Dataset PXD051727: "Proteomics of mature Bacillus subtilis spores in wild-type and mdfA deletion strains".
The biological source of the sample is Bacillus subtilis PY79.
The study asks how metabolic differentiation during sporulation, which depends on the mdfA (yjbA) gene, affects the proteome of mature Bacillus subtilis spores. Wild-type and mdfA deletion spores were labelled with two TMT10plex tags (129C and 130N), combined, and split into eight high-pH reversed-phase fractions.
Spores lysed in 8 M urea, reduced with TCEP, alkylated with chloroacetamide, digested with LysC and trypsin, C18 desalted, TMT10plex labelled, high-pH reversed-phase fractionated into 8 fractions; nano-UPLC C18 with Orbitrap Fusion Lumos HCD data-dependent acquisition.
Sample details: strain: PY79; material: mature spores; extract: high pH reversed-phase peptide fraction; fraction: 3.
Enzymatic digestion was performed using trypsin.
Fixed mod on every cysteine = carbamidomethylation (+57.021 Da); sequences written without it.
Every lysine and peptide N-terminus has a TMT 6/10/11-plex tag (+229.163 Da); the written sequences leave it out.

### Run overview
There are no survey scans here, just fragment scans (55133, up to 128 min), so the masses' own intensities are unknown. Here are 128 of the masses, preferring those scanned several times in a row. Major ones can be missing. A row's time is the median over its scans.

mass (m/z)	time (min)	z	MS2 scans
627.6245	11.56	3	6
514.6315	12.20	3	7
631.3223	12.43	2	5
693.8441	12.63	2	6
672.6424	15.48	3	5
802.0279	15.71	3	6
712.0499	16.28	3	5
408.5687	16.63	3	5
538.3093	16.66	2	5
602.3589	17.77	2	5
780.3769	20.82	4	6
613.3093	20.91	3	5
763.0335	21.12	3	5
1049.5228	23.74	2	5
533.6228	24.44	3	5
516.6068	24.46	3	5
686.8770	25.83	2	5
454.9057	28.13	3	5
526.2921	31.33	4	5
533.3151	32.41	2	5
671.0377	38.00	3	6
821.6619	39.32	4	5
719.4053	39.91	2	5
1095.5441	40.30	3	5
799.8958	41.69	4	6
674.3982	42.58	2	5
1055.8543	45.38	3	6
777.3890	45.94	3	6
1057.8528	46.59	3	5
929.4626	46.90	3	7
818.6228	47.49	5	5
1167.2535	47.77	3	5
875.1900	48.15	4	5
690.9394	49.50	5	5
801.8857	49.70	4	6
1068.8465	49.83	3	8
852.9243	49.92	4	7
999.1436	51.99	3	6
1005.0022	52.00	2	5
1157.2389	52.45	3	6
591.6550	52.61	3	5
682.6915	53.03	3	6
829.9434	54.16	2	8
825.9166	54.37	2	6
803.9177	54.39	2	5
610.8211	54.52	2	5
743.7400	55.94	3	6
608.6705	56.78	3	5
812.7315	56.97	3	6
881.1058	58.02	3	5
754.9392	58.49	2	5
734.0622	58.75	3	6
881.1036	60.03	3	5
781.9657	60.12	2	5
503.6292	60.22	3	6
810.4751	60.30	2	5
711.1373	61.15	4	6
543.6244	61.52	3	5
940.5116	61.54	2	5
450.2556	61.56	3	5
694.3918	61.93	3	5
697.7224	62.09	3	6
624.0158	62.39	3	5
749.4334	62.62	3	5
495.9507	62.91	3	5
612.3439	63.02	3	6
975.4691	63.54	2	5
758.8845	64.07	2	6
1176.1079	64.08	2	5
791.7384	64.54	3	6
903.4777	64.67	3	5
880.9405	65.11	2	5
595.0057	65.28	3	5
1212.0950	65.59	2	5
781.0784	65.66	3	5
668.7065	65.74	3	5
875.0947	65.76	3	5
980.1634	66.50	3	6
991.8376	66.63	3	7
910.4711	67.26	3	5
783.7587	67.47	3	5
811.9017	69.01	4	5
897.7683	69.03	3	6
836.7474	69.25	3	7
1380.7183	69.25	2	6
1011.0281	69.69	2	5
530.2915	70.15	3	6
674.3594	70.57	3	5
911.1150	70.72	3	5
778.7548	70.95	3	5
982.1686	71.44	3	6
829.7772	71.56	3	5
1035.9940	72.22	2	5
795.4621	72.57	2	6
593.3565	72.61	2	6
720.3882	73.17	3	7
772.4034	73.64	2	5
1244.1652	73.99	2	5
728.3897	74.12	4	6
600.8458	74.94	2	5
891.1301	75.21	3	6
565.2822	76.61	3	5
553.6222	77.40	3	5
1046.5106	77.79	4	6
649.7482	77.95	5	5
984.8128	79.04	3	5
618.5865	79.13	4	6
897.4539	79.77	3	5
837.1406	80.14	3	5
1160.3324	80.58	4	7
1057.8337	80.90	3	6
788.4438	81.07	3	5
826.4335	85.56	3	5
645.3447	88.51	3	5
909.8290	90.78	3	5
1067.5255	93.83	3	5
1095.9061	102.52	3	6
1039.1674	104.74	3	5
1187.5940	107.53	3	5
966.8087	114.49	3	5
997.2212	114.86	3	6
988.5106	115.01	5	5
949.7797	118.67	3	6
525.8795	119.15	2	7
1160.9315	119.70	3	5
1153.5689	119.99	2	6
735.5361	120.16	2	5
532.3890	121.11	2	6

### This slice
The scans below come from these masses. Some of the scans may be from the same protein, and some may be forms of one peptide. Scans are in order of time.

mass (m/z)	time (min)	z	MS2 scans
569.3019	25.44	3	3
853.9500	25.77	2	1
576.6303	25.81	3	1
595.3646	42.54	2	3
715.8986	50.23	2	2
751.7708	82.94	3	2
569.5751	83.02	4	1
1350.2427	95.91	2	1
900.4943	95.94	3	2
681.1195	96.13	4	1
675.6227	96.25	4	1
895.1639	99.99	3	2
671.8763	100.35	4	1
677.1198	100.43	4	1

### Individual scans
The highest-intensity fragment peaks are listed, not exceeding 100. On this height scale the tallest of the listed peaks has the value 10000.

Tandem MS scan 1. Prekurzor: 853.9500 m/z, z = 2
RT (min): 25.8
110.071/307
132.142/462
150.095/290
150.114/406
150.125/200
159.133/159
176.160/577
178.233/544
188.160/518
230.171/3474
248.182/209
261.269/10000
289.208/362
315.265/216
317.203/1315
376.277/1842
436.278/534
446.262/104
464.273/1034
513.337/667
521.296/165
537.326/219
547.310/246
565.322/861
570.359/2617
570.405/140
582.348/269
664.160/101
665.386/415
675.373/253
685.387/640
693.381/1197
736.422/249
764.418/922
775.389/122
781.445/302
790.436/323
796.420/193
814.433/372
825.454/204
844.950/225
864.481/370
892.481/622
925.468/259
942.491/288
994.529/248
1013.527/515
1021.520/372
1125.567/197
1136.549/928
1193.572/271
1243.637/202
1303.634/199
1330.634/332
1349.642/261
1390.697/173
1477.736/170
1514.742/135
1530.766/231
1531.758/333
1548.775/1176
Best hit: SFTQAQEDGHK as its M+1 isotope - 99%
Peak assignments:
m/z 376.277: y1
m/z 513.337: y2
m/z 570.359: y3
m/z 685.387: y4
m/z 814.433: y5
m/z 942.491: y6
m/z 1013.527: y7
m/z 317.203: b1
m/z 464.273: b2
m/z 565.322: b3
m/z 693.381: b4
m/z 764.418: b5
m/z 892.481: b6
m/z 1021.520: b7
m/z 1136.549: b8
m/z 1193.572: b9
m/z 1330.634: b10
m/z 796.420: y5-H2O
m/z 925.468: y6-NH3
m/z 446.262: b2-H2O
m/z 547.310: b3-H2O
m/z 675.373: b4-H2O
m/z 289.208: a1
m/z 436.278: a2
m/z 537.326: a3
m/z 665.386: a4
m/z 736.422: a5
m/z 864.481: a6
m/z 110.071: imm H
m/z 230.171: cleaved tag

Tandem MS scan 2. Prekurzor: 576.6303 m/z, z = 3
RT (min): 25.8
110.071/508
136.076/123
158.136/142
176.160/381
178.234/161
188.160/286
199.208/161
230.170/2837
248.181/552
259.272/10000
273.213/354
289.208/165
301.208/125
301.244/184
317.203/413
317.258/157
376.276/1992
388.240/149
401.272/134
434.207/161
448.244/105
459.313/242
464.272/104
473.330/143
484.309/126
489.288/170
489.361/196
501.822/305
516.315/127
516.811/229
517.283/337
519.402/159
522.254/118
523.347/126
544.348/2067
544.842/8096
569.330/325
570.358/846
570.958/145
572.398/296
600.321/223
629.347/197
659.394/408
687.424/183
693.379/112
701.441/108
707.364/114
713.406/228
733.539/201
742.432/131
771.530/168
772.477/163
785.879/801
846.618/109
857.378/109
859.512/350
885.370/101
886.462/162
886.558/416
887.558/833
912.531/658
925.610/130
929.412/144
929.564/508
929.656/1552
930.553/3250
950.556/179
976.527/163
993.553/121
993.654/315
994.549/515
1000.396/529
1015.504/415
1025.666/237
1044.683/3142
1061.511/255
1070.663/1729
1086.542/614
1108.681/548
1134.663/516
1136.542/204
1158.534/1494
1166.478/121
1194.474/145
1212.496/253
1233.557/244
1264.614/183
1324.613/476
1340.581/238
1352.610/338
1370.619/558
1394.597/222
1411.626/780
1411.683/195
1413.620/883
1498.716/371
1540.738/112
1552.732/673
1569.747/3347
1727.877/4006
Best hit: none found

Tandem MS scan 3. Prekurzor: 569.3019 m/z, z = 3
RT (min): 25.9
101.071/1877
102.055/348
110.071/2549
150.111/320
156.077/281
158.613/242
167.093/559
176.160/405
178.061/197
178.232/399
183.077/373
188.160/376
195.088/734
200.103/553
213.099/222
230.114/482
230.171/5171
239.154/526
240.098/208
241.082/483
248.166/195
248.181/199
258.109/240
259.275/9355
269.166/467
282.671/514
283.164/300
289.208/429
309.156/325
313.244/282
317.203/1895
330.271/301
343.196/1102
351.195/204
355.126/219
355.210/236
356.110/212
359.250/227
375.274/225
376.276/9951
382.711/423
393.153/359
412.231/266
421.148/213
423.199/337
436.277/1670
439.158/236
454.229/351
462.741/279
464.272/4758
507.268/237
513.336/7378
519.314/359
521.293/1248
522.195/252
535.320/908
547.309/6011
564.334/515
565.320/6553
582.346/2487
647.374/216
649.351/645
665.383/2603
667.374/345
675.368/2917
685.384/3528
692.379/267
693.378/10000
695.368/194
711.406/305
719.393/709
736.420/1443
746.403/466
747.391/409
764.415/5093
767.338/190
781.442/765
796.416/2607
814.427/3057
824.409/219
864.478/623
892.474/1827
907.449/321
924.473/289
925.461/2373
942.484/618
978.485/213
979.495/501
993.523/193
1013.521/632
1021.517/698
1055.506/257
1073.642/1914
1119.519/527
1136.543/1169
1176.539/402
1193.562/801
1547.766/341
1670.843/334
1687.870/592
Best hit: SFTQAQEDGHK - 99%
Peak assignments:
m/z 376.276: y1
m/z 513.336: y2
m/z 685.384: y4
m/z 343.196: y4++
m/z 814.427: y5
m/z 942.484: y6
m/z 1013.521: y7
m/z 507.268: y7++
m/z 317.203: b1
m/z 464.272: b2
m/z 565.320: b3
m/z 693.378: b4
m/z 764.415: b5
m/z 892.474: b6
m/z 1021.517: b7
m/z 1136.543: b8
m/z 1193.562: b9
m/z 359.250: y1-NH3
m/z 667.374: y4-H2O
m/z 796.416: y5-H2O
m/z 924.473: y6-H2O
m/z 925.461: y6-NH3
m/z 462.741: y6-H2O++
m/z 547.309: b3-H2O
m/z 675.368: b4-H2O
m/z 746.403: b5-H2O
m/z 747.391: b5-NH3
m/z 1119.519: b8-NH3
m/z 1176.539: b9-NH3
m/z 289.208: a1
m/z 436.277: a2
m/z 665.383: a4
m/z 736.420: a5
m/z 864.478: a6
m/z 993.523: a7
m/z 167.093: int(GH-CO)
m/z 195.088: int(GH)
m/z 200.103: int(QA)
m/z 230.114: int(TQ)
m/z 240.098: int(QE-H2O)
m/z 258.109: int(QE)
m/z 439.158: int(EDGH)
m/z 101.071: imm Q
m/z 102.055: imm E
m/z 110.071: imm H
m/z 230.171: cleaved tag

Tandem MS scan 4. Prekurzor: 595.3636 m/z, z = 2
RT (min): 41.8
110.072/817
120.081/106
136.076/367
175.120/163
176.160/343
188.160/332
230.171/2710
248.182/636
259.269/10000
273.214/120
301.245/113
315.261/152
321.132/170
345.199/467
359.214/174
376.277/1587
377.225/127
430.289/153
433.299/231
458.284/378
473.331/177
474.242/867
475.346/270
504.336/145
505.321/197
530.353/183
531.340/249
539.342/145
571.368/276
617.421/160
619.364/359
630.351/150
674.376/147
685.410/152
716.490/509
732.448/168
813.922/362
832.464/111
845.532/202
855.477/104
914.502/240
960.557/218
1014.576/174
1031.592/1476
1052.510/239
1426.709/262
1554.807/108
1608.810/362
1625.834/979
Best hit: EN(deam)VLAGK - 90%
Peak assignments:
m/z 376.277: y1
m/z 433.299: y2
m/z 504.336: y3
m/z 617.421: y4
m/z 716.490: y5
m/z 359.214: b1
m/z 474.242: b2
m/z 230.171: cleaved tag

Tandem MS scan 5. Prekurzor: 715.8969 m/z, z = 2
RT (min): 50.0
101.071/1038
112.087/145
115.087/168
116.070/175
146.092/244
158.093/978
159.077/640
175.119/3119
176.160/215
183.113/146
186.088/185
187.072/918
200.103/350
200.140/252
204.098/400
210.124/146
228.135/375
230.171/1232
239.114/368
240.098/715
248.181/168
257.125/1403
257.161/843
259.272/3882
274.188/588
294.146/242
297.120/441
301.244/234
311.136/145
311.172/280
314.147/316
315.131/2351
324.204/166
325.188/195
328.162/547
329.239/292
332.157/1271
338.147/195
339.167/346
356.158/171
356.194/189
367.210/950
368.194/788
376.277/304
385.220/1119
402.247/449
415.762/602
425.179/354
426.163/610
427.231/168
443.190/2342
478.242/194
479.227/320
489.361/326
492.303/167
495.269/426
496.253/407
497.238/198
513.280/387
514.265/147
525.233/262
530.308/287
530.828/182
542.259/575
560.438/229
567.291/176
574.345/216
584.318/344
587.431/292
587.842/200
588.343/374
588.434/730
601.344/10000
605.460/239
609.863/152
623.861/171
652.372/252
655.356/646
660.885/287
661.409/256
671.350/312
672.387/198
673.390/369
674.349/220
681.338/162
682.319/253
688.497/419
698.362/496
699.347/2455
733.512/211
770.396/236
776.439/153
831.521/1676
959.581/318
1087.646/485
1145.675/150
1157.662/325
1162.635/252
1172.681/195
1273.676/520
Best hit: VYYN(deam)GDIK - 65% / something unlisted - 35%
Peak assignments:
m/z 376.277: y1
m/z 489.361: y2
m/z 661.409: y4
m/z 776.439: y5
m/z 329.239: b1
m/z 492.303: b2
m/z 770.396: b4
m/z 301.244: a1
m/z 230.171: cleaved tag

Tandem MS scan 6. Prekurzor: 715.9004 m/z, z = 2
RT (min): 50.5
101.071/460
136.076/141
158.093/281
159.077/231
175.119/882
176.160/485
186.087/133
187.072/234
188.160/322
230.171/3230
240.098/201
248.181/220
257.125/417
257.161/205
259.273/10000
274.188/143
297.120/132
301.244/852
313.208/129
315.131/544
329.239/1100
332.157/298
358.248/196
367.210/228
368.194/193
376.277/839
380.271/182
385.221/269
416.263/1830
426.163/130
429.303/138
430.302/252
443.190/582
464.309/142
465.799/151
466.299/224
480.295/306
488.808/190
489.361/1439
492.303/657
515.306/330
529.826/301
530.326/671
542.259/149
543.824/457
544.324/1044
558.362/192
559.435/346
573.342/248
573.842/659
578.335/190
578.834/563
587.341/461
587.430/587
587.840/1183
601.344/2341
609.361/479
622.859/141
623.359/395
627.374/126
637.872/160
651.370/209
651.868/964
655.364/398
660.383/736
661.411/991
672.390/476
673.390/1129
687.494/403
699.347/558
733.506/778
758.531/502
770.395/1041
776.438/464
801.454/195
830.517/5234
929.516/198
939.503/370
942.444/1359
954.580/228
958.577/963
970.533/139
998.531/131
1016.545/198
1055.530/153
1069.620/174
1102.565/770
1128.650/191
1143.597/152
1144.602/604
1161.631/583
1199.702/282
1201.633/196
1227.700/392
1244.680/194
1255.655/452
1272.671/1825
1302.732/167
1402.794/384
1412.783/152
Best hit: VYYN(deam)GDIK - 99%
Peak assignments:
m/z 376.277: y1
m/z 489.361: y2
m/z 661.411: y4
m/z 776.438: y5
m/z 939.503: y6
m/z 1102.565: y7
m/z 329.239: b1
m/z 492.303: b2
m/z 655.364: b3
m/z 770.395: b4
m/z 942.444: b6
m/z 1055.530: b7
m/z 301.244: a1
m/z 464.309: a2
m/z 627.374: a3
m/z 136.076: imm Y
m/z 230.171: cleaved tag

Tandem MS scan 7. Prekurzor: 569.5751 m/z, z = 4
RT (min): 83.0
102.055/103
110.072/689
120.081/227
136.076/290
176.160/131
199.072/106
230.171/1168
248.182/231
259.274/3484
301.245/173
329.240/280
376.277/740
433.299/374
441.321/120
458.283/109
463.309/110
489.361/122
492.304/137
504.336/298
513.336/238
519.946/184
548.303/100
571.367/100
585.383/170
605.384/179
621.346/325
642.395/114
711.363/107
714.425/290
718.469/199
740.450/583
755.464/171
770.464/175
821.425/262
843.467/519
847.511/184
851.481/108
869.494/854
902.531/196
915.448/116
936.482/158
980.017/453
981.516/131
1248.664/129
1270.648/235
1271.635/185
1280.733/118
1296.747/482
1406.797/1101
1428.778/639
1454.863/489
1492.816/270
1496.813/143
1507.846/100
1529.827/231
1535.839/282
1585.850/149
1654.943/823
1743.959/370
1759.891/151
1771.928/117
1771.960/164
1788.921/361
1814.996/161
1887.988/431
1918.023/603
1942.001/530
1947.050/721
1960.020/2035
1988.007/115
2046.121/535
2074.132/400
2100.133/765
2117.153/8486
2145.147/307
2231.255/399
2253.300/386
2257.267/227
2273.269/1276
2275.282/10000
Best hit: VYEAEIKDELTAGK plus a sodium ion in place of a proton (+21.982 Da), site not determined - 40% / something unlisted - 60%
Peak assignments:
m/z 376.277: y1
m/z 433.299: y2
m/z 504.336: y3
m/z 605.384: y4
m/z 718.469: y5
m/z 847.511: y6
m/z 1454.863: y9
m/z 1654.943: y11
m/z 1947.050: y13
m/z 329.240: b1
m/z 492.304: b2
m/z 621.346: b3
m/z 821.425: b5
m/z 1428.778: b8
m/z 1771.960: b11
m/z 301.245: a1
m/z 1743.959: a11
m/z 2275.282: parent
m/z 102.055: imm E
m/z 136.076: imm Y
m/z 230.171: cleaved tag

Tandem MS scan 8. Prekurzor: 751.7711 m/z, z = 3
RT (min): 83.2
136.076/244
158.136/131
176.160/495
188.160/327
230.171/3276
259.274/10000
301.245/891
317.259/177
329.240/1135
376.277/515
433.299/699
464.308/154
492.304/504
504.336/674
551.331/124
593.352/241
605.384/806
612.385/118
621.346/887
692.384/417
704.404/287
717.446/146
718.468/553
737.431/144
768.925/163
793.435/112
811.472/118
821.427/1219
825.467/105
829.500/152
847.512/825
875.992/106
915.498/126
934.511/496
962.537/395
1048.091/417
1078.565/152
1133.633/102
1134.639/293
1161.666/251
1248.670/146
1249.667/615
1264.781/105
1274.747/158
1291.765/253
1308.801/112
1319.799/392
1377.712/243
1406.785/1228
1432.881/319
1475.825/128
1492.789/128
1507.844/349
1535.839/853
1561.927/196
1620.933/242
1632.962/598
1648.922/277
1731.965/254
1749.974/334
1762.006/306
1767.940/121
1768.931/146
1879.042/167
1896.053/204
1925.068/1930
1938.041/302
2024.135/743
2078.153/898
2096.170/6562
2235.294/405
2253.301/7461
Best hit: VYEAEIKDELTAGK - 99%
Peak assignments:
m/z 376.277: y1
m/z 433.299: y2
m/z 504.336: y3
m/z 605.384: y4
m/z 718.468: y5
m/z 847.512: y6
m/z 962.537: y7
m/z 1319.799: y8
m/z 1432.881: y9
m/z 1561.927: y10
m/z 1632.962: y11
m/z 1762.006: y12
m/z 1925.068: y13
m/z 329.240: b1
m/z 492.304: b2
m/z 621.346: b3
m/z 692.384: b4
m/z 821.427: b5
m/z 934.511: b6
m/z 1291.765: b7
m/z 1535.839: b9
m/z 1648.922: b10
m/z 1749.974: b11
m/z 829.500: y6-H2O
m/z 1274.747: b7-NH3
m/z 1731.965: b11-H2O
m/z 301.245: a1
m/z 464.308: a2
m/z 593.352: a3
m/z 793.435: a5
m/z 1507.844: a9
m/z 1620.933: a10
m/z 2253.301: parent
m/z 136.076: imm Y
m/z 230.171: cleaved tag

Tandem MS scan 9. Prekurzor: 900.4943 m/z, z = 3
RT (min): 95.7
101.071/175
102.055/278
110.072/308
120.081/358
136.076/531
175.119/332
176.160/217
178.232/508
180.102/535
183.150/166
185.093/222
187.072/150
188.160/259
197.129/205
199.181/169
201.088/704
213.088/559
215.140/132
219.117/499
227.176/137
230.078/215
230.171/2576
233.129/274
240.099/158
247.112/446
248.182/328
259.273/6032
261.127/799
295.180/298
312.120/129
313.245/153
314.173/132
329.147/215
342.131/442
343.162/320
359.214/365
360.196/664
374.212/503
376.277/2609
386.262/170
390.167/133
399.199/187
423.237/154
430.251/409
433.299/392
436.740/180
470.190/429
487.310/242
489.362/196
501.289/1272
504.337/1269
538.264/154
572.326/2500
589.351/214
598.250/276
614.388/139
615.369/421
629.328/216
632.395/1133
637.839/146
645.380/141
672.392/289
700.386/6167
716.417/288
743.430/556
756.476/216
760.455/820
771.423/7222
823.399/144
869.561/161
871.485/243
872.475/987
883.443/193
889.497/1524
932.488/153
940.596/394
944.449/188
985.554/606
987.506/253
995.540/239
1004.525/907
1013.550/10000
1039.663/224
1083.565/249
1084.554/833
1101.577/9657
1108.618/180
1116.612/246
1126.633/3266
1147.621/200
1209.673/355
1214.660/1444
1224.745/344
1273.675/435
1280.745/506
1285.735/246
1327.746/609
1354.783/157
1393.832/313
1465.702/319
Best hit: EAAAQAEIIM(ox)VLLPDEQQQK - 99%
Peak assignments:
m/z 376.277: y1
m/z 504.337: y2
m/z 632.395: y3
m/z 760.455: y4
m/z 889.497: y5
m/z 1004.525: y6
m/z 1101.577: y7
m/z 1214.660: y8
m/z 1327.746: y9
m/z 359.214: b1
m/z 430.251: b2
m/z 501.289: b3
m/z 572.326: b4
m/z 700.386: b5
m/z 771.423: b6
m/z 1013.550: b8
m/z 1126.633: b9
m/z 1273.675: b10
m/z 487.310: y2-NH3
m/z 614.388: y3-H2O
m/z 615.369: y3-NH3
m/z 743.430: y4-NH3
m/z 871.485: y5-H2O
m/z 872.475: y5-NH3
m/z 436.740: y5-NH3++
m/z 987.506: y6-NH3
m/z 1083.565: y7-H2O
m/z 1084.554: y7-NH3
m/z 883.443: b7-NH3
m/z 995.540: b8-H2O
m/z 1108.618: b9-H2O
m/z 1209.673: b10-CH4SO
m/z 672.392: a5
m/z 985.554: a8
m/z 185.093: int(PD-CO)
m/z 199.181: int(II-CO)
m/z 201.088: int(AE)
m/z 213.088: int(PD)
m/z 219.117: int(M(ox)V-CO)
m/z 227.176: int(II)
m/z 247.112: int(M(ox)V)
m/z 261.127: int(IM(ox))
m/z 314.173: int(AEI)
m/z 329.147: int(QAE)
m/z 342.131: int(PDE)
m/z 360.196: int(IM(ox)V)
m/z 374.212: int(IIM(ox))
m/z 470.190: int(PDEQ)
m/z 598.250: int(PDEQQ)
m/z 101.071: imm Q
m/z 102.055: imm E
m/z 230.171: cleaved tag

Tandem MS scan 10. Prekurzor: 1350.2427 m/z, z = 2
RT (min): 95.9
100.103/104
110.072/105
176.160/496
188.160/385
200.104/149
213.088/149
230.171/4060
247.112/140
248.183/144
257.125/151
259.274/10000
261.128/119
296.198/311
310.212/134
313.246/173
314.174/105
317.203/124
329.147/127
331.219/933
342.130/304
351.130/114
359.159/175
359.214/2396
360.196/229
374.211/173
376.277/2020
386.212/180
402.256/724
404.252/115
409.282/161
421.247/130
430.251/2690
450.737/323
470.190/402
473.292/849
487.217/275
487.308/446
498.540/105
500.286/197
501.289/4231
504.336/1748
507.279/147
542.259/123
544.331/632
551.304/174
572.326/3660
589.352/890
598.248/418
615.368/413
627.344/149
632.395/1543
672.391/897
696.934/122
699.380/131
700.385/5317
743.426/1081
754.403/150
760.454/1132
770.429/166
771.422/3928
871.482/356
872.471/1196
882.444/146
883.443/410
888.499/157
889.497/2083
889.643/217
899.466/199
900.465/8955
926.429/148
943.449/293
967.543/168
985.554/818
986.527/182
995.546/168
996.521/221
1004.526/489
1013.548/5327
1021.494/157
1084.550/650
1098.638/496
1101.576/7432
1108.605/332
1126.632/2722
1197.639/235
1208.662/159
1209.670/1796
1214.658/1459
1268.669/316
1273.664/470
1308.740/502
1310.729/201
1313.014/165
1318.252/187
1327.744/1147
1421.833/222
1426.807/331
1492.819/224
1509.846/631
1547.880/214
The same neutral mass as scan 9, in a different charge state and at about the same time. The peaks in common include scan 9's y2, y3, y4, y5, y6, y7, y8 and y9.
Best hit: EAAAQAEIIM(ox)VLLPDEQQQK - 99%
Peak assignments:
m/z 376.277: y1
m/z 504.336: y2
m/z 632.395: y3
m/z 760.454: y4
m/z 889.497: y5
m/z 1004.526: y6
m/z 1101.576: y7
m/z 1214.658: y8
m/z 1327.744: y9
m/z 1426.807: y10
m/z 359.214: b1
m/z 430.251: b2
m/z 501.289: b3
m/z 572.326: b4
m/z 700.385: b5
m/z 771.422: b6
m/z 900.465: b7
m/z 1013.548: b8
m/z 1126.632: b9
m/z 1273.664: b10
m/z 487.308: y2-NH3
m/z 615.368: y3-NH3
m/z 743.426: y4-NH3
m/z 871.482: y5-H2O
m/z 872.471: y5-NH3
m/z 1084.550: y7-NH3
m/z 1197.639: y8-NH3
m/z 1310.729: y9-NH3
m/z 1509.846: y11-CH4SO
m/z 754.403: b6-NH3
m/z 883.443: b7-NH3
m/z 995.546: b8-H2O
m/z 996.521: b8-NH3
m/z 1209.670: b10-CH4SO
m/z 1308.740: b11-CH4SO
m/z 1421.833: b12-CH4SO
m/z 331.219: a1
m/z 402.256: a2
m/z 473.292: a3
m/z 544.331: a4
m/z 672.391: a5
m/z 985.554: a8
m/z 1098.638: a9
m/z 200.104: int(AQ)
m/z 213.088: int(PD)
m/z 247.112: int(M(ox)V)
m/z 257.125: int(QQ)
m/z 261.128: int(IM(ox))
m/z 314.174: int(AEI)
m/z 329.147: int(QAE)
m/z 342.130: int(PDE)
m/z 360.196: int(IM(ox)V)
m/z 374.211: int(IIM(ox))
m/z 470.190: int(PDEQ)
m/z 598.248: int(PDEQQ)
m/z 230.171: cleaved tag

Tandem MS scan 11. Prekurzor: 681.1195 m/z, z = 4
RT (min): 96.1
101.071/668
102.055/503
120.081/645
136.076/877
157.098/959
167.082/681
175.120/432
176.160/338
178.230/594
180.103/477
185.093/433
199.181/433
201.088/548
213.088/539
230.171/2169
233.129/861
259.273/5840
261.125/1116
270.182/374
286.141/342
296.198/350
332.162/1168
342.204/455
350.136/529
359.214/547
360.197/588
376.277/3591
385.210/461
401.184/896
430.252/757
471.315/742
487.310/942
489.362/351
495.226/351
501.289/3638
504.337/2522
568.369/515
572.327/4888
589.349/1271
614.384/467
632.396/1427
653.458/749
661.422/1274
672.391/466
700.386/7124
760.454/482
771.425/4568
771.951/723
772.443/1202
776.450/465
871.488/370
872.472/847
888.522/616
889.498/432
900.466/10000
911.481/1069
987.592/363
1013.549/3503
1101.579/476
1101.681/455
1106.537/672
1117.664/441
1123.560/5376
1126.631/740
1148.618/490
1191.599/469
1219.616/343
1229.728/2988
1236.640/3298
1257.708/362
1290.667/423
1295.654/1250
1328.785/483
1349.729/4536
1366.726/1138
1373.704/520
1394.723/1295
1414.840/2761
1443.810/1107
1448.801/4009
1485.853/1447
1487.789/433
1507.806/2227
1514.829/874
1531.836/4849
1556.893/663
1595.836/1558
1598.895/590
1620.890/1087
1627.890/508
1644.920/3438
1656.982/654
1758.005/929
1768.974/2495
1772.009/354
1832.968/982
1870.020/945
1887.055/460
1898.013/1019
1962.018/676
Relative to scan 10, this peptide measures about 21.98 Da heavier. The peaks in common include that scan's b7, b8, b9, y1, y2, y3, y4 and y5. Moved by the same mass: that scan's y7 to 1123.560, y8 to 1236.640, y9 to 1349.729, y10 to 1448.801.
Best hit: EAAAQAEIIM(ox)VLLPDEQQQK with a sodium ion in place of a proton (+21.982 Da); the site is not settled - 90%
Peak assignments:
m/z 376.277: y1
m/z 504.337: y2
m/z 632.396: y3
m/z 760.454: y4
m/z 889.498: y5
m/z 1123.560: y7
m/z 1236.640: y8
m/z 1349.729: y9
m/z 1448.801: y10
m/z 1595.836: y11
m/z 359.214: b1
m/z 430.252: b2
m/z 501.289: b3
m/z 572.327: b4
m/z 700.386: b5
m/z 771.425: b6
m/z 900.466: b7
m/z 1013.549: b8
m/z 1126.631: b9
m/z 1598.895: b13
m/z 1832.968: b15
m/z 1962.018: b16
m/z 487.310: y2-NH3
m/z 614.384: y3-H2O
m/z 871.488: y5-H2O
m/z 872.472: y5-NH3
m/z 1106.537: y7-NH3
m/z 1219.616: y8-NH3
m/z 1531.836: y11-CH4SO
m/z 1644.920: y12-CH4SO
m/z 1758.005: y13-CH4SO
m/z 1887.055: y14-CH4SO
m/z 1768.974: b15-CH4SO
m/z 1898.013: b16-CH4SO
m/z 672.391: a5
m/z 201.088: int(AE)
m/z 261.125: int(IM(ox))
m/z 360.197: int(IM(ox)V)
m/z 101.071: imm Q
m/z 102.055: imm E
m/z 230.171: cleaved tag

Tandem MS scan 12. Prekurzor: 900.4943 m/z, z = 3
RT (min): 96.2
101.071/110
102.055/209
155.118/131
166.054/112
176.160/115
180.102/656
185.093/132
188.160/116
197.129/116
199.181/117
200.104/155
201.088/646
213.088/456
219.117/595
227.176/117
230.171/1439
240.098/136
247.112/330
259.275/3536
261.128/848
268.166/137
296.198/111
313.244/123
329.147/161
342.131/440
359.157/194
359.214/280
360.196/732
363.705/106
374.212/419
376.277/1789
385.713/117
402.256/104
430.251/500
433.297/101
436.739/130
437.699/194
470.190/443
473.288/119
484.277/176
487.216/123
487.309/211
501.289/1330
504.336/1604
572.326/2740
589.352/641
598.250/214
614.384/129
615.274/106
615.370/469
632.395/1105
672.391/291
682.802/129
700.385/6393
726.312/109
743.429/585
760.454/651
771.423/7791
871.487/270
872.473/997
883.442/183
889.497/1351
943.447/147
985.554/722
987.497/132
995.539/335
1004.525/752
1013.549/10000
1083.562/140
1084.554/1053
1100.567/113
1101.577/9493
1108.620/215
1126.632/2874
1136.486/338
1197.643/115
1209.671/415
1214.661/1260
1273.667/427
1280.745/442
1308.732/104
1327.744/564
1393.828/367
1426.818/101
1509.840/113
Same precursor as scan 9. Recurring here: that scan's y2, y3, y4, y5, y6, y7, y8 and y9.
Best hit: EAAAQAEIIM(ox)VLLPDEQQQK - 99%
Peak assignments:
m/z 376.277: y1
m/z 504.336: y2
m/z 632.395: y3
m/z 760.454: y4
m/z 889.497: y5
m/z 1004.525: y6
m/z 1101.577: y7
m/z 1214.661: y8
m/z 1327.744: y9
m/z 1426.818: y10
m/z 359.214: b1
m/z 430.251: b2
m/z 501.289: b3
m/z 572.326: b4
m/z 700.385: b5
m/z 771.423: b6
m/z 1013.549: b8
m/z 1126.632: b9
m/z 1273.667: b10
m/z 487.309: y2-NH3
m/z 614.384: y3-H2O
m/z 615.370: y3-NH3
m/z 743.429: y4-NH3
m/z 871.487: y5-H2O
m/z 872.473: y5-NH3
m/z 436.739: y5-NH3++
m/z 987.497: y6-NH3
m/z 1083.562: y7-H2O
m/z 1084.554: y7-NH3
m/z 1197.643: y8-NH3
m/z 883.442: b7-NH3
m/z 995.539: b8-H2O
m/z 1108.620: b9-H2O
m/z 1209.671: b10-CH4SO
m/z 1308.732: b11-CH4SO
m/z 402.256: a2
m/z 672.391: a5
m/z 985.554: a8
m/z 185.093: int(PD-CO)
m/z 199.181: int(II-CO)
m/z 200.104: int(AQ)
m/z 201.088: int(AE)
m/z 213.088: int(PD)
m/z 219.117: int(M(ox)V-CO)
m/z 227.176: int(II)
m/z 247.112: int(M(ox)V)
m/z 261.128: int(IM(ox))
m/z 329.147: int(QAE)
m/z 342.131: int(PDE)
m/z 360.196: int(IM(ox)V)
m/z 374.212: int(IIM(ox))
m/z 470.190: int(PDEQ)
m/z 598.250: int(PDEQQ)
m/z 726.312: int(PDEQQQ)
m/z 101.071: imm Q
m/z 102.055: imm E
m/z 230.171: cleaved tag

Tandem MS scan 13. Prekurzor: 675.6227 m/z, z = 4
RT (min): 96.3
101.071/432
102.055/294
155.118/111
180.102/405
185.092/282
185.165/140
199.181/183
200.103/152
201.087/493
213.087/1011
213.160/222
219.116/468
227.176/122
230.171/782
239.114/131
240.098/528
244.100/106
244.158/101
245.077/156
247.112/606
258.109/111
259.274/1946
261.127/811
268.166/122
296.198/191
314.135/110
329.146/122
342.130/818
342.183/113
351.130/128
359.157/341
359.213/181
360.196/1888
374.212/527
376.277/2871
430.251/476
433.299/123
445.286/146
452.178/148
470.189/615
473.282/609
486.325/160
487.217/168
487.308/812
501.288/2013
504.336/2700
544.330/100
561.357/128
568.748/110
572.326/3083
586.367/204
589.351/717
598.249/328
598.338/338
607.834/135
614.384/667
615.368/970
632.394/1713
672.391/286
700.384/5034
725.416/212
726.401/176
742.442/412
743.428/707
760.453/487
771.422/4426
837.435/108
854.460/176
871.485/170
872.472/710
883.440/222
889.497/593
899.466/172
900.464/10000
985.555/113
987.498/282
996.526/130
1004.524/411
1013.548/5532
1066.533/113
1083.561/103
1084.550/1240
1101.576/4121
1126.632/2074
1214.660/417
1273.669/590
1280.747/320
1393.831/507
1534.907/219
The same neutral mass as scan 9, in a different charge state. The peaks in common include scan 9's y1, y2, y3, y4, y5, y6, y7 and y8.
Best hit: EAAAQAEIIM(ox)VLLPDEQQQK - 99%
Peak assignments:
m/z 376.277: y1
m/z 504.336: y2
m/z 632.394: y3
m/z 760.453: y4
m/z 889.497: y5
m/z 1004.524: y6
m/z 1101.576: y7
m/z 1214.660: y8
m/z 607.834: y8++
m/z 359.213: b1
m/z 430.251: b2
m/z 501.288: b3
m/z 572.326: b4
m/z 700.384: b5
m/z 771.422: b6
m/z 900.464: b7
m/z 1013.548: b8
m/z 1126.632: b9
m/z 1273.669: b10
m/z 486.325: y2-H2O
m/z 487.308: y2-NH3
m/z 244.158: y2-NH3++
m/z 614.384: y3-H2O
m/z 615.368: y3-NH3
m/z 742.442: y4-H2O
m/z 743.428: y4-NH3
m/z 871.485: y5-H2O
m/z 872.472: y5-NH3
m/z 987.498: y6-NH3
m/z 1083.561: y7-H2O
m/z 1084.550: y7-NH3
m/z 883.440: b7-NH3
m/z 996.526: b8-NH3
m/z 1534.907: b13-CH4SO
m/z 544.330: a4
m/z 672.391: a5
m/z 985.555: a8
m/z 185.092: int(PD-CO)
m/z 185.165: int(VL-CO)
m/z 199.181: int(II-CO)
m/z 200.103: int(AQ)
m/z 201.087: int(AE)
m/z 213.087: int(PD)
m/z 213.160: int(VL)
m/z 219.116: int(M(ox)V-CO)
m/z 227.176: int(II)
m/z 240.098: int(EQ-H2O)
m/z 245.077: int(DE)
m/z 247.112: int(M(ox)V)
m/z 258.109: int(EQ)
m/z 261.127: int(IM(ox))
m/z 329.146: int(QAE)
m/z 342.130: int(PDE)
m/z 360.196: int(IM(ox)V)
m/z 374.212: int(IIM(ox))
m/z 470.189: int(PDEQ)
m/z 473.282: int(IIM(ox)V)
m/z 598.249: int(PDEQQ)
m/z 101.071: imm Q
m/z 102.055: imm E
m/z 230.171: cleaved tag

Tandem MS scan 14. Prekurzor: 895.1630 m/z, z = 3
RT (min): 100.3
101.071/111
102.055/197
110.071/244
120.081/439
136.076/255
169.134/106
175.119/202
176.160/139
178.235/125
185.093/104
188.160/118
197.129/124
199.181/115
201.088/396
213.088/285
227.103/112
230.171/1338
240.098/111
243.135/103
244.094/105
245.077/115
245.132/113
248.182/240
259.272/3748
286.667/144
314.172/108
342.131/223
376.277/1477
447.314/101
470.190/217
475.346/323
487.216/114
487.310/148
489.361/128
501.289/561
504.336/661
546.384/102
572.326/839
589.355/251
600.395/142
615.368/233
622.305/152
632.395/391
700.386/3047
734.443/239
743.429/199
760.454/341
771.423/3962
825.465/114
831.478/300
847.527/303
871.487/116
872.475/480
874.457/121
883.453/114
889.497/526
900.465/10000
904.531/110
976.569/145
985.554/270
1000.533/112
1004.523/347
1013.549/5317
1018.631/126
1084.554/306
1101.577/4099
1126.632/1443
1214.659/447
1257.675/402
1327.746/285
Against scan 9, the neutral mass is about 15.99 Da lighter. The peaks in common include scan 9's y2, y3, y4, y5, y6, y7, y8 and y9. Moved by the same mass: that scan's b10 to 1257.675.
Best hit: EAAAQAEIIMVLLPDEQQQK - 99%
Peak assignments:
m/z 376.277: y1
m/z 504.336: y2
m/z 632.395: y3
m/z 760.454: y4
m/z 889.497: y5
m/z 1004.523: y6
m/z 1101.577: y7
m/z 1214.659: y8
m/z 1327.746: y9
m/z 501.289: b3
m/z 572.326: b4
m/z 700.386: b5
m/z 771.423: b6
m/z 900.465: b7
m/z 1013.549: b8
m/z 1126.632: b9
m/z 1257.675: b10
m/z 487.310: y2-NH3
m/z 615.368: y3-NH3
m/z 743.429: y4-NH3
m/z 871.487: y5-H2O
m/z 872.475: y5-NH3
m/z 1084.554: y7-NH3
m/z 985.554: a8
m/z 185.093: int(PD-CO)
m/z 201.088: int(AE)
m/z 213.088: int(PD)
m/z 243.135: int(EI)
m/z 245.077: int(DE)
m/z 245.132: int(IM)
m/z 314.172: int(AEI)
m/z 342.131: int(PDE)
m/z 470.190: int(PDEQ)
m/z 101.071: imm Q
m/z 102.055: imm E
m/z 230.171: cleaved tag

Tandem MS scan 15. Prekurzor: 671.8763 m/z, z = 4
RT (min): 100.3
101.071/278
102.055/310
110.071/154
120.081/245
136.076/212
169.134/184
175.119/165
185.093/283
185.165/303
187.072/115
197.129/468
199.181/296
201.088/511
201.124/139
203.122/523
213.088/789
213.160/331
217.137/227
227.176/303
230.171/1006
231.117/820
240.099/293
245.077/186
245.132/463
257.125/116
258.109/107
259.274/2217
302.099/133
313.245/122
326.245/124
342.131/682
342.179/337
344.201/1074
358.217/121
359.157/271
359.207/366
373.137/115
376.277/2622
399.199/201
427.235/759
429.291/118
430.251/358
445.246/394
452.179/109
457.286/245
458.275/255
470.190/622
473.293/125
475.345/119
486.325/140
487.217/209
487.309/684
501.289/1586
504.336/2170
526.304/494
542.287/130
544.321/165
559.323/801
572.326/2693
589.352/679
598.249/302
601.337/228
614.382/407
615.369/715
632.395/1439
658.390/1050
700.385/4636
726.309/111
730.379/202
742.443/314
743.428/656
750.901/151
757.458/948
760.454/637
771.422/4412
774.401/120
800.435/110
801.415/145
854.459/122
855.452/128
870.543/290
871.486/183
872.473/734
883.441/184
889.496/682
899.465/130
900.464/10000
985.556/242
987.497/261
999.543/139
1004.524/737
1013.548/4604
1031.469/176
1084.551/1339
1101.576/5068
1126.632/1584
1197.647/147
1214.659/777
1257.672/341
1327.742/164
Best hit: EAAAQAEIIMVLLPDEQQQK as its M+1 isotope - 99%
Peak assignments:
m/z 376.277: y1
m/z 504.336: y2
m/z 632.395: y3
m/z 760.454: y4
m/z 889.496: y5
m/z 1004.524: y6
m/z 1101.576: y7
m/z 1214.659: y8
m/z 1327.742: y9
m/z 430.251: b2
m/z 501.289: b3
m/z 572.326: b4
m/z 700.385: b5
m/z 771.422: b6
m/z 900.464: b7
m/z 1013.548: b8
m/z 1126.632: b9
m/z 1257.672: b10
m/z 486.325: y2-H2O
m/z 487.309: y2-NH3
m/z 614.382: y3-H2O
m/z 615.369: y3-NH3
m/z 742.443: y4-H2O
m/z 743.428: y4-NH3
m/z 871.486: y5-H2O
m/z 872.473: y5-NH3
m/z 987.497: y6-NH3
m/z 1084.551: y7-NH3
m/z 542.287: y7-H2O++
m/z 883.441: b7-NH3
m/z 473.293: a3
m/z 985.556: a8
m/z 185.093: int(PD-CO)
m/z 185.165: int(VL-CO)
m/z 199.181: int(II-CO)
m/z 201.088: int(AE)
m/z 203.122: int(MV-CO)
m/z 213.088: int(PD)
m/z 213.160: int(VL)
m/z 217.137: int(IM-CO)
m/z 227.176: int(II)
m/z 231.117: int(MV)
m/z 240.099: int(EQ-H2O)
m/z 245.077: int(DE)
m/z 245.132: int(IM)
m/z 257.125: int(QQ)
m/z 258.109: int(EQ)
m/z 326.245: int(VLL)
m/z 342.131: int(PDE)
m/z 342.179: int(AAAQ)
m/z 344.201: int(IMV)
m/z 358.217: int(IIM)
m/z 373.137: int(DEQ)
m/z 457.286: int(IIMV)
m/z 470.190: int(PDEQ)
m/z 598.249: int(PDEQQ)
m/z 726.309: int(PDEQQQ)
m/z 101.071: imm Q
m/z 102.055: imm E
m/z 230.171: cleaved tag

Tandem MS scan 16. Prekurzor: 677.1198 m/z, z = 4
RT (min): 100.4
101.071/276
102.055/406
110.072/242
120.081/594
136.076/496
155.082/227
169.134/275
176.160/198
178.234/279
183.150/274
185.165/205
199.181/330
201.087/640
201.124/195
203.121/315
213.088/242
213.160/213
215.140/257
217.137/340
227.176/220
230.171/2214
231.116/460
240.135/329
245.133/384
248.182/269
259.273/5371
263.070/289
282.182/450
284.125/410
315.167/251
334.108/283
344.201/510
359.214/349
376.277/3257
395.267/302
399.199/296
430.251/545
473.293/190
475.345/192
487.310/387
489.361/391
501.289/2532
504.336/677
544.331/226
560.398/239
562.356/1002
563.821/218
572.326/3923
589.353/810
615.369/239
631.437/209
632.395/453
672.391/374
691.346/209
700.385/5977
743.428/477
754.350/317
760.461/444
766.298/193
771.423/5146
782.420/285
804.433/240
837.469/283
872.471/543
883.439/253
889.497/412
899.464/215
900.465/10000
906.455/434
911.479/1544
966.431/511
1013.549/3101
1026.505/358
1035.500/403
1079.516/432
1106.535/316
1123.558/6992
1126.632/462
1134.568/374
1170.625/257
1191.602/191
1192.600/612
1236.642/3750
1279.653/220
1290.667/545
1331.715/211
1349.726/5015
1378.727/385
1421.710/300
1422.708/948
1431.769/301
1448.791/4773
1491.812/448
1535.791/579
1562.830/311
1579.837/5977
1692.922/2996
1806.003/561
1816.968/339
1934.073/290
Relative to scan 11, this peptide measures about 16.00 Da lighter. The peaks in common include that scan's y2, y3, y4, y5, y7, y8, y9 and y10. Moved by the same mass: scan 11's b15 to 1816.968, y11 to 1579.837.
Best hit: EAAAQAEIIMVLLPDEQQQK + a sodium ion in place of a proton (+21.982 Da) (site open) - 90%
Peak assignments:
m/z 376.277: y1
m/z 504.336: y2
m/z 632.395: y3
m/z 760.461: y4
m/z 889.497: y5
m/z 1026.505: y6
m/z 1123.558: y7
m/z 1236.642: y8
m/z 1349.726: y9
m/z 1448.791: y10
m/z 1579.837: y11
m/z 1692.922: y12
m/z 1806.003: y13
m/z 359.214: b1
m/z 430.251: b2
m/z 501.289: b3
m/z 572.326: b4
m/z 700.385: b5
m/z 771.423: b6
m/z 900.465: b7
m/z 1013.549: b8
m/z 1126.632: b9
m/z 1816.968: b15
m/z 487.310: y2-NH3
m/z 615.369: y3-NH3
m/z 743.428: y4-NH3
m/z 872.471: y5-NH3
m/z 1106.535: y7-NH3
m/z 1331.715: y9-H2O
m/z 1431.769: y10-NH3
m/z 883.439: b7-NH3
m/z 473.293: a3
m/z 544.331: a4
m/z 672.391: a5
m/z 185.165: int(VL-CO)
m/z 199.181: int(II-CO)
m/z 201.087: int(AE)
m/z 203.121: int(MV-CO)
m/z 213.160: int(VL)
m/z 217.137: int(IM-CO)
m/z 227.176: int(II)
m/z 231.116: int(MV)
m/z 245.133: int(IM)
m/z 344.201: int(IMV)
m/z 101.071: imm Q
m/z 102.055: imm E
m/z 230.171: cleaved tag

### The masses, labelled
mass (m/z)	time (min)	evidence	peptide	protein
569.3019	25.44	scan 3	SFTQAQEDGHK	ilvC
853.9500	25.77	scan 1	SFTQAQEDGHK as its M+1 isotope	ilvC
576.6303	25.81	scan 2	no label	-
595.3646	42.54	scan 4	EN(deam)VLAGK	ilvC
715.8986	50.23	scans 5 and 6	VYYN(deam)GDIK	ilvC
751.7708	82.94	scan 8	VYEAEIKDELTAGK	ilvC
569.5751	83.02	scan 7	VYEAEIKDELTAGK and a sodium ion in place of a proton (+21.982 Da), position not fixed by the fragments (only a guess)	ilvC, if the peptide is right
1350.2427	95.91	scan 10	EAAAQAEIIM(ox)VLLPDEQQQK	ilvC
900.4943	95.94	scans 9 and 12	EAAAQAEIIM(ox)VLLPDEQQQK	ilvC
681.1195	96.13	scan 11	EAAAQAEIIM(ox)VLLPDEQQQK and a sodium ion in place of a proton (+21.982 Da), position not fixed by the fragments	ilvC
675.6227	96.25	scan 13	EAAAQAEIIM(ox)VLLPDEQQQK	ilvC
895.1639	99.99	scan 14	EAAAQAEIIMVLLPDEQQQK	ilvC
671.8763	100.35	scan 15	EAAAQAEIIMVLLPDEQQQK as its M+1 isotope	ilvC
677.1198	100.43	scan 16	EAAAQAEIIMVLLPDEQQQK + a sodium ion in place of a proton (+21.982 Da) (site open)	ilvC

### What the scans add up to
- Scans 1, 3, 4, 6, 8, 9, 10, 11, 12, 13, 14, 15 and 16: 5 peptides of Ketol-acid reductoisomerase (NADP(+)) (ilvC, P37253). These scans cover residues 4-18, 52-62 and 68-101 of its 342 residues. Scans 5 and 7 may belong here too.